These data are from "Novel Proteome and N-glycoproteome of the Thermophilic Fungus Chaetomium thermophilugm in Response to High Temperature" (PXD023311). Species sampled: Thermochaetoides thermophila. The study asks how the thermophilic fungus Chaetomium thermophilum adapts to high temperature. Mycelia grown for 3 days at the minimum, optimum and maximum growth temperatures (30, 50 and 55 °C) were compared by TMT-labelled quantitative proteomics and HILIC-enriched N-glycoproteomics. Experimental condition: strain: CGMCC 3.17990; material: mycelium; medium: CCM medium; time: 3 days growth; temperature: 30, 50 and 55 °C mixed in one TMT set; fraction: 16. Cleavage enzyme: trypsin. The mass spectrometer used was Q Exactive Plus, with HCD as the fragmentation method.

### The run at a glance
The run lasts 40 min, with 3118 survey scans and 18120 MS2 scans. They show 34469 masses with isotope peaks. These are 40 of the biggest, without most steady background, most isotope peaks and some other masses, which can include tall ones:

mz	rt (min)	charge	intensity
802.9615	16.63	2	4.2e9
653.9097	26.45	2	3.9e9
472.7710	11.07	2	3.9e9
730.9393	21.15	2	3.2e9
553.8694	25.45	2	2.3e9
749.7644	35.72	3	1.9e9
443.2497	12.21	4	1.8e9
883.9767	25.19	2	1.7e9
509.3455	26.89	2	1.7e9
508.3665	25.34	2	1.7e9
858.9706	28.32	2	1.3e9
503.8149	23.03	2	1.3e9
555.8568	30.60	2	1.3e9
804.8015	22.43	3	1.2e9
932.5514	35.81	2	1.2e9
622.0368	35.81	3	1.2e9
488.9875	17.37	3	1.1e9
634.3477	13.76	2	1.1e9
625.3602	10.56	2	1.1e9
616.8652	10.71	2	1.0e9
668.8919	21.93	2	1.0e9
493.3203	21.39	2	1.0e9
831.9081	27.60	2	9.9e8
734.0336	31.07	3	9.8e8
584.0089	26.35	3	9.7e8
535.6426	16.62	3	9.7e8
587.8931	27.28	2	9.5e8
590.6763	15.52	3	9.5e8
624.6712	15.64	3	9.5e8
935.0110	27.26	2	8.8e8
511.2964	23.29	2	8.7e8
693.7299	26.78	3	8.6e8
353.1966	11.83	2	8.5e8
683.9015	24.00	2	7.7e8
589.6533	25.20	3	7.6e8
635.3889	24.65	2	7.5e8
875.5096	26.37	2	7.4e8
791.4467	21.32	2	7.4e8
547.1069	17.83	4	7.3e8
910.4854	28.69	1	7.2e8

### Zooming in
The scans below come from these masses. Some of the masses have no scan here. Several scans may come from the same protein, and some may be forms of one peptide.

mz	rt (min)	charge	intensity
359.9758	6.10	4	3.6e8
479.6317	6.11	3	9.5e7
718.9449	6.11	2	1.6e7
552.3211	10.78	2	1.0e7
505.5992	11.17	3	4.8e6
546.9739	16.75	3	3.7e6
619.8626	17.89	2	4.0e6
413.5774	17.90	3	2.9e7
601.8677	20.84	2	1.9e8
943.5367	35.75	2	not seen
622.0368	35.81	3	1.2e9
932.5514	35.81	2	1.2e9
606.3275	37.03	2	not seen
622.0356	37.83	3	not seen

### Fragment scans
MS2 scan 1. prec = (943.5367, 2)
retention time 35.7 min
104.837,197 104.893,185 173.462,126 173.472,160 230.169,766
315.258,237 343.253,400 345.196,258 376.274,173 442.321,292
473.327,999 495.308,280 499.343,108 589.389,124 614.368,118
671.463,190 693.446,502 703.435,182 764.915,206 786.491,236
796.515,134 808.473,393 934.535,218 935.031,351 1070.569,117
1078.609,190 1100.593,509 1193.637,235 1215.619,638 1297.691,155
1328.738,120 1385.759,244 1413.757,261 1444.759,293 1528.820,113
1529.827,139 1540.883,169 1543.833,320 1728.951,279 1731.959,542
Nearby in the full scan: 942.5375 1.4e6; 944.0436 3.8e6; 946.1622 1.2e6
Annotation:
m/z 376.27: y1
m/z 473.33: y2
m/z 671.46: y4
m/z 786.49: y5
m/z 1070.57: y7
m/z 1297.69: y9
m/z 1444.76: y10
m/z 1543.83: y11
m/z 343.25: b1
m/z 442.32: b2
m/z 589.39: b3
m/z 703.44: b4
m/z 1100.59: b7
m/z 1215.62: b8
m/z 1413.76: b10
m/z 315.26: a1
m/z 1385.76: a10
m/z 934.54: prec-18^2
m/z 935.03: prec-17^2
m/z 230.17: tag ion
Best candidate: (+229.16)-IVFNLFDDVVPK(+229.16) with a sodium ion in place of a proton (+21.982 Da) (unlocalised)
How sure: probable
Other candidates: none found

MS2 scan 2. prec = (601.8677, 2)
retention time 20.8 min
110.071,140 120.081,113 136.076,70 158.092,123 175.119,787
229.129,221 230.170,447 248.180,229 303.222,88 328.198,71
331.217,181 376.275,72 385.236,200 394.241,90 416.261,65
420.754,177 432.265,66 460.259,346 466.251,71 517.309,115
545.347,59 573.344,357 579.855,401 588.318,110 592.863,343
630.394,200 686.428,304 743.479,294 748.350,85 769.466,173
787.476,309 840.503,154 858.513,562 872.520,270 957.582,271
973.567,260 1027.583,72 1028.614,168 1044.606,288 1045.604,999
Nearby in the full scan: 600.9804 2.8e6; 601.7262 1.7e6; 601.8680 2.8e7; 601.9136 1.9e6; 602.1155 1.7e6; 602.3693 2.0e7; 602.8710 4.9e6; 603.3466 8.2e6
Annotation:
m/z 175.12: y1
m/z 416.26: y4
m/z 517.31: y5
m/z 630.39: y6
m/z 743.48: y7
m/z 872.52: y8
m/z 331.22: b1
m/z 460.26: b2
m/z 573.34: b3
m/z 686.43: b4
m/z 787.48: b5
m/z 858.51: b6
m/z 957.58: b7
m/z 1028.61: b8
m/z 158.09: y1-17
m/z 229.13: y2-17
m/z 328.20: y3-17
m/z 769.47: b5-18
m/z 840.50: b6-18
m/z 303.22: a1
m/z 432.27: a2
m/z 545.35: a3
m/z 592.86: prec-18^2
m/z 230.17: tag ion
Best candidate: (+229.16)-TEILTAVAR
How sure: confident
Other candidates: none found

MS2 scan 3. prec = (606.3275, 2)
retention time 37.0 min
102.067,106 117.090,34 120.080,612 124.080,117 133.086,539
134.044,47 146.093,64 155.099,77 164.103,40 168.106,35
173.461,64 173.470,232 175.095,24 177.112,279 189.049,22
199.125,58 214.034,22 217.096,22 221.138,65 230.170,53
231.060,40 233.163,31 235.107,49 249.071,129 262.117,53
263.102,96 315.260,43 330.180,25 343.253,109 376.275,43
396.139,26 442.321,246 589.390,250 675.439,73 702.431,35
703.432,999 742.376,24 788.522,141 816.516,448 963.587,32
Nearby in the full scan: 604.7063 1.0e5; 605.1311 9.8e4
Compared with scan 1, this peptide measures about 674.42 Da lighter. Shared peaks include scan 1's b1, b2, b3 and b4.
Annotation:
m/z 134.04: y1
m/z 249.07: y2
m/z 396.14: y3
m/z 343.25: b1
m/z 442.32: b2
m/z 589.39: b3
m/z 703.43: b4
m/z 816.52: b5
m/z 963.59: b6
m/z 231.06: y2-18
m/z 315.26: a1
m/z 675.44: a4
m/z 788.52: a5
m/z 235.11: FD-28 internal
m/z 262.12: FN internal
m/z 263.10: FD internal
m/z 120.08: imm. F
m/z 230.17: tag ion
Best candidate: (+229.16)-IVFNLFDD
How sure: confident
Other candidates: none found

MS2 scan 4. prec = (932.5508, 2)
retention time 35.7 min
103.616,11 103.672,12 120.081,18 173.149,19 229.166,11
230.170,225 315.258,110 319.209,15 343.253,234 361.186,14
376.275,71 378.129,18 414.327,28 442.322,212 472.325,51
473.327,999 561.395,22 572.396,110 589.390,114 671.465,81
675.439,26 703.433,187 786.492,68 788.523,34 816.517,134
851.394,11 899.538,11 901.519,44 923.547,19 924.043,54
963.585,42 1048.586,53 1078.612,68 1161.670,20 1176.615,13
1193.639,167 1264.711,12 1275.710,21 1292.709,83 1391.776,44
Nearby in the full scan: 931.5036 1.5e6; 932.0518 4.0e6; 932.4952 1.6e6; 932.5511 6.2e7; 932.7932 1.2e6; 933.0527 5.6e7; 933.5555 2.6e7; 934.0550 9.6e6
Against scan 1, this peptide measures about 21.97 Da lighter. Shared peaks include scan 1's b1, b2, b3, b4, y1, y2, y4 and y5. Moved by the same mass: that scan's b7 to 1078.61, b8 to 1193.64, b10 to 1391.78, y7 to 1048.59, y9 to 1275.71.
Annotation:
m/z 376.28: y1
m/z 473.33: y2
m/z 572.40: y3
m/z 671.47: y4
m/z 786.49: y5
m/z 901.52: y6
m/z 1048.59: y7
m/z 1161.67: y8
m/z 1275.71: y9
m/z 343.25: b1
m/z 442.32: b2
m/z 589.39: b3
m/z 703.43: b4
m/z 816.52: b5
m/z 963.59: b6
m/z 1078.61: b7
m/z 1193.64: b8
m/z 1292.71: b9
m/z 1391.78: b10
m/z 1176.62: b8-17
m/z 315.26: a1
m/z 414.33: a2
m/z 561.40: a3
m/z 675.44: a4
m/z 788.52: a5
m/z 1264.71: a9
m/z 923.55: prec-18^2
m/z 924.04: prec-17^2
m/z 361.19: VFN internal
m/z 378.13: FDD internal
m/z 120.08: imm. F
m/z 230.17: tag ion
Best candidate: (+229.16)-IVFNLFDDVVPK(+229.16)
How sure: confident
Other candidates: none found

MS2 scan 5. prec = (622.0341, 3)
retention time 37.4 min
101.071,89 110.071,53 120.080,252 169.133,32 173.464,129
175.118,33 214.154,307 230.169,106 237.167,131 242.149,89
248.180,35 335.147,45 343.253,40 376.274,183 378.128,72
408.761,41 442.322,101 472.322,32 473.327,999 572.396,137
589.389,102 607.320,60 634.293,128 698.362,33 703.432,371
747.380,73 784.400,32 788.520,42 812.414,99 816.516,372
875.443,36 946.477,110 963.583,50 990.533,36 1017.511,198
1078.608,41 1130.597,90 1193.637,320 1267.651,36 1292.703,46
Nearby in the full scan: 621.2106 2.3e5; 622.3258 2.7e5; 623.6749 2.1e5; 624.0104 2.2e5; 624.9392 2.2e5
The same neutral mass as scan 4, at another charge, but 2 min later. The peaks in common include scan 4's b5, b6, b7, b8, b9, y1, y2 and y3.
Annotation:
m/z 376.27: y1
m/z 473.33: y2
m/z 237.17: y2^2
m/z 572.40: y3
m/z 343.25: b1
m/z 442.32: b2
m/z 589.39: b3
m/z 703.43: b4
m/z 816.52: b5
m/z 963.58: b6
m/z 1078.61: b7
m/z 1193.64: b8
m/z 1292.70: b9
m/z 788.52: a5
m/z 378.13: FDD internal
m/z 120.08: imm. F
m/z 230.17: tag ion
Best candidate: (+229.16)-IVFNLFDDVVPK(+229.16)
How sure: confident
Other candidates: none found

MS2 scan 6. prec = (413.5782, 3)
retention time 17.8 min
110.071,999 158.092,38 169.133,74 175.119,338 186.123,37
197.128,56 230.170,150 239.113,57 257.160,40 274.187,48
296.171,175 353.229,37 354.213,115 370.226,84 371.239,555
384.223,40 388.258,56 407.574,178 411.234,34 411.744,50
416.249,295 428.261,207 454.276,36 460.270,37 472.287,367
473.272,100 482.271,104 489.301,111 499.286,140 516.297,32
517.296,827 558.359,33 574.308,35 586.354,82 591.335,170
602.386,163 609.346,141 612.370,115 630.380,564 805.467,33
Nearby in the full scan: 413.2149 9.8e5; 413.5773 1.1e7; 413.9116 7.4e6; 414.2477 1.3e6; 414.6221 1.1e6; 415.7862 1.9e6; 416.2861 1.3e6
Annotation:
m/z 175.12: y1
m/z 274.19: y2
m/z 371.24: y3
m/z 186.12: y3^2
m/z 472.29: y4
m/z 609.35: y5
m/z 416.25: b1
m/z 517.30: b2
m/z 630.38: b3
m/z 384.22: b4^2
m/z 158.09: y1-17
m/z 257.16: y2-17
m/z 353.23: y3-18
m/z 354.21: y3-17
m/z 454.28: y4-18
m/z 591.34: y5-18
m/z 296.17: y5-18^2
m/z 805.47: y7-18
m/z 499.29: b2-18
m/z 612.37: b3-18
m/z 388.26: a1
m/z 489.30: a2
m/z 602.39: a3
m/z 407.57: prec-18^3
m/z 169.13: PV-28 internal
m/z 197.13: PV internal
m/z 239.11: HT internal
m/z 110.07: imm. H
m/z 230.17: tag ion
Best candidate: (+229.16)-WTLHTPVR
How sure: confident
Other candidates: none found

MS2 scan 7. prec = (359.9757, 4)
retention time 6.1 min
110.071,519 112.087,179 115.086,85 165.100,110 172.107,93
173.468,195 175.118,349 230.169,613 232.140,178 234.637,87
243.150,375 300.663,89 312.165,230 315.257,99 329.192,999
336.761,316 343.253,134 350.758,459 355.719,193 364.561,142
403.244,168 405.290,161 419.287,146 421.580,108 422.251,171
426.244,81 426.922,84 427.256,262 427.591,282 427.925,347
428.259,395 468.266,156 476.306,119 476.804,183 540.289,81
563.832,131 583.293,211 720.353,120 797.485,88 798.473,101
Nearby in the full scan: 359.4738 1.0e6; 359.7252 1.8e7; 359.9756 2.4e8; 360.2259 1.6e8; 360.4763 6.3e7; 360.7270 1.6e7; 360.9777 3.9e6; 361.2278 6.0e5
Annotation:
m/z 175.12: y1
m/z 232.14: y2
m/z 329.19: y3
m/z 165.10: y3^2
m/z 243.15: y4^2
m/z 300.66: y5^2
m/z 343.25: b1
m/z 350.76: b2^2
m/z 419.29: b3^2
m/z 476.80: b4^2
m/z 312.17: y3-17
m/z 468.27: y4-17
m/z 234.64: y4-17^2
m/z 583.29: y5-17
m/z 720.35: y6-17
m/z 315.26: a1
m/z 355.72: prec-17^4
m/z 110.07: imm. H
m/z 112.09: imm. R-17
m/z 230.17: tag ion
Best candidate: (+229.16)-LK(+229.16)HDRPGR
How sure: confident
Other candidates: none found

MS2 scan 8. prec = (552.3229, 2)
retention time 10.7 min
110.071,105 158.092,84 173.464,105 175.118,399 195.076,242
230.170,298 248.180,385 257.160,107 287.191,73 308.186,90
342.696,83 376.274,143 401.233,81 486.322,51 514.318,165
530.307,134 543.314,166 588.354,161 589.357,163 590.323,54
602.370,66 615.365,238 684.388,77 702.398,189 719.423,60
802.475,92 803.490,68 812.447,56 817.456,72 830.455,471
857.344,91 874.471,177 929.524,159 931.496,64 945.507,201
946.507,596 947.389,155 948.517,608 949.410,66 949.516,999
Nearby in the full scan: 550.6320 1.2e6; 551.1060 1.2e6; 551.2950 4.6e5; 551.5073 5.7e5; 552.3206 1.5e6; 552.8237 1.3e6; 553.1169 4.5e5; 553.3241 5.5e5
Annotation:
m/z 175.12: y1
m/z 590.32: y5
m/z 817.46: y7
m/z 287.19: b1
m/z 401.23: b2
m/z 514.32: b3
m/z 615.37: b4
m/z 702.40: b5
m/z 830.46: b6
m/z 929.52: b7
m/z 158.09: y1-17
m/z 257.16: y2-17
m/z 684.39: b5-18
m/z 812.45: b6-18
m/z 486.32: a3
m/z 543.31: prec-18^2
m/z 230.17: tag ion
Best candidate: (+229.16)-GNLTSQVR
How sure: confident
Other candidates: none found

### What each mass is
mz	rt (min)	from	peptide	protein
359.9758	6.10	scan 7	(+229.16)-LK(+229.16)HDRPGR	Peptidyl-prolyl cis-trans isomerase (G0SBZ8)
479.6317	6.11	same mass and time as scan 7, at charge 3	(+229.16)-LK(+229.16)HDRPGR	Peptidyl-prolyl cis-trans isomerase (G0SBZ8)
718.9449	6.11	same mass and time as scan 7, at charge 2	(+229.16)-LK(+229.16)HDRPGR	Peptidyl-prolyl cis-trans isomerase (G0SBZ8)
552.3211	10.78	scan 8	(+229.16)-GNLTSQVR	Peptidyl-prolyl cis-trans isomerase (G0SBZ8)
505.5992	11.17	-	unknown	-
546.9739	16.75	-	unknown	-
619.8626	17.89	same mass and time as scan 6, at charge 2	(+229.16)-WTLHTPVR	Glutaminase-like protein (G0SE26)
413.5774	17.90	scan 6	(+229.16)-WTLHTPVR	Glutaminase-like protein (G0SE26)
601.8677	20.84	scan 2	(+229.16)-TEILTAVAR	Glutaminase-like protein (G0SE26)
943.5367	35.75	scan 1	(+229.16)-IVFNLFDDVVPK(+229.16) with a sodium ion in place of a proton (+21.982 Da) (unlocalised)	Peptidyl-prolyl cis-trans isomerase (G0SBZ8)
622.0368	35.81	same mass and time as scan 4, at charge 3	(+229.16)-IVFNLFDDVVPK(+229.16)	Peptidyl-prolyl cis-trans isomerase (G0SBZ8)
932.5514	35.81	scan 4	(+229.16)-IVFNLFDDVVPK(+229.16)	Peptidyl-prolyl cis-trans isomerase (G0SBZ8)
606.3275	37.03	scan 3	(+229.16)-IVFNLFDD	Peptidyl-prolyl cis-trans isomerase (G0SBZ8)
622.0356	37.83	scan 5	(+229.16)-IVFNLFDDVVPK(+229.16)	Peptidyl-prolyl cis-trans isomerase (G0SBZ8)

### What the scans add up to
- Scans 1, 3, 4, 5, 7 and 8: 4 peptides of Peptidyl-prolyl cis-trans isomerase (CTHT_0055370, G0SBZ8, Chaetomium thermophilum). These scans cover residues 68-75, 81-92 and 151-158 of its 230 residues.
- Scans 2 and 6: 2 peptides of Glutaminase-like protein (CTHT_0062180, G0SE26, Chaetomium thermophilum). These scans cover residues 175-182 and 727-735 of its 823 residues.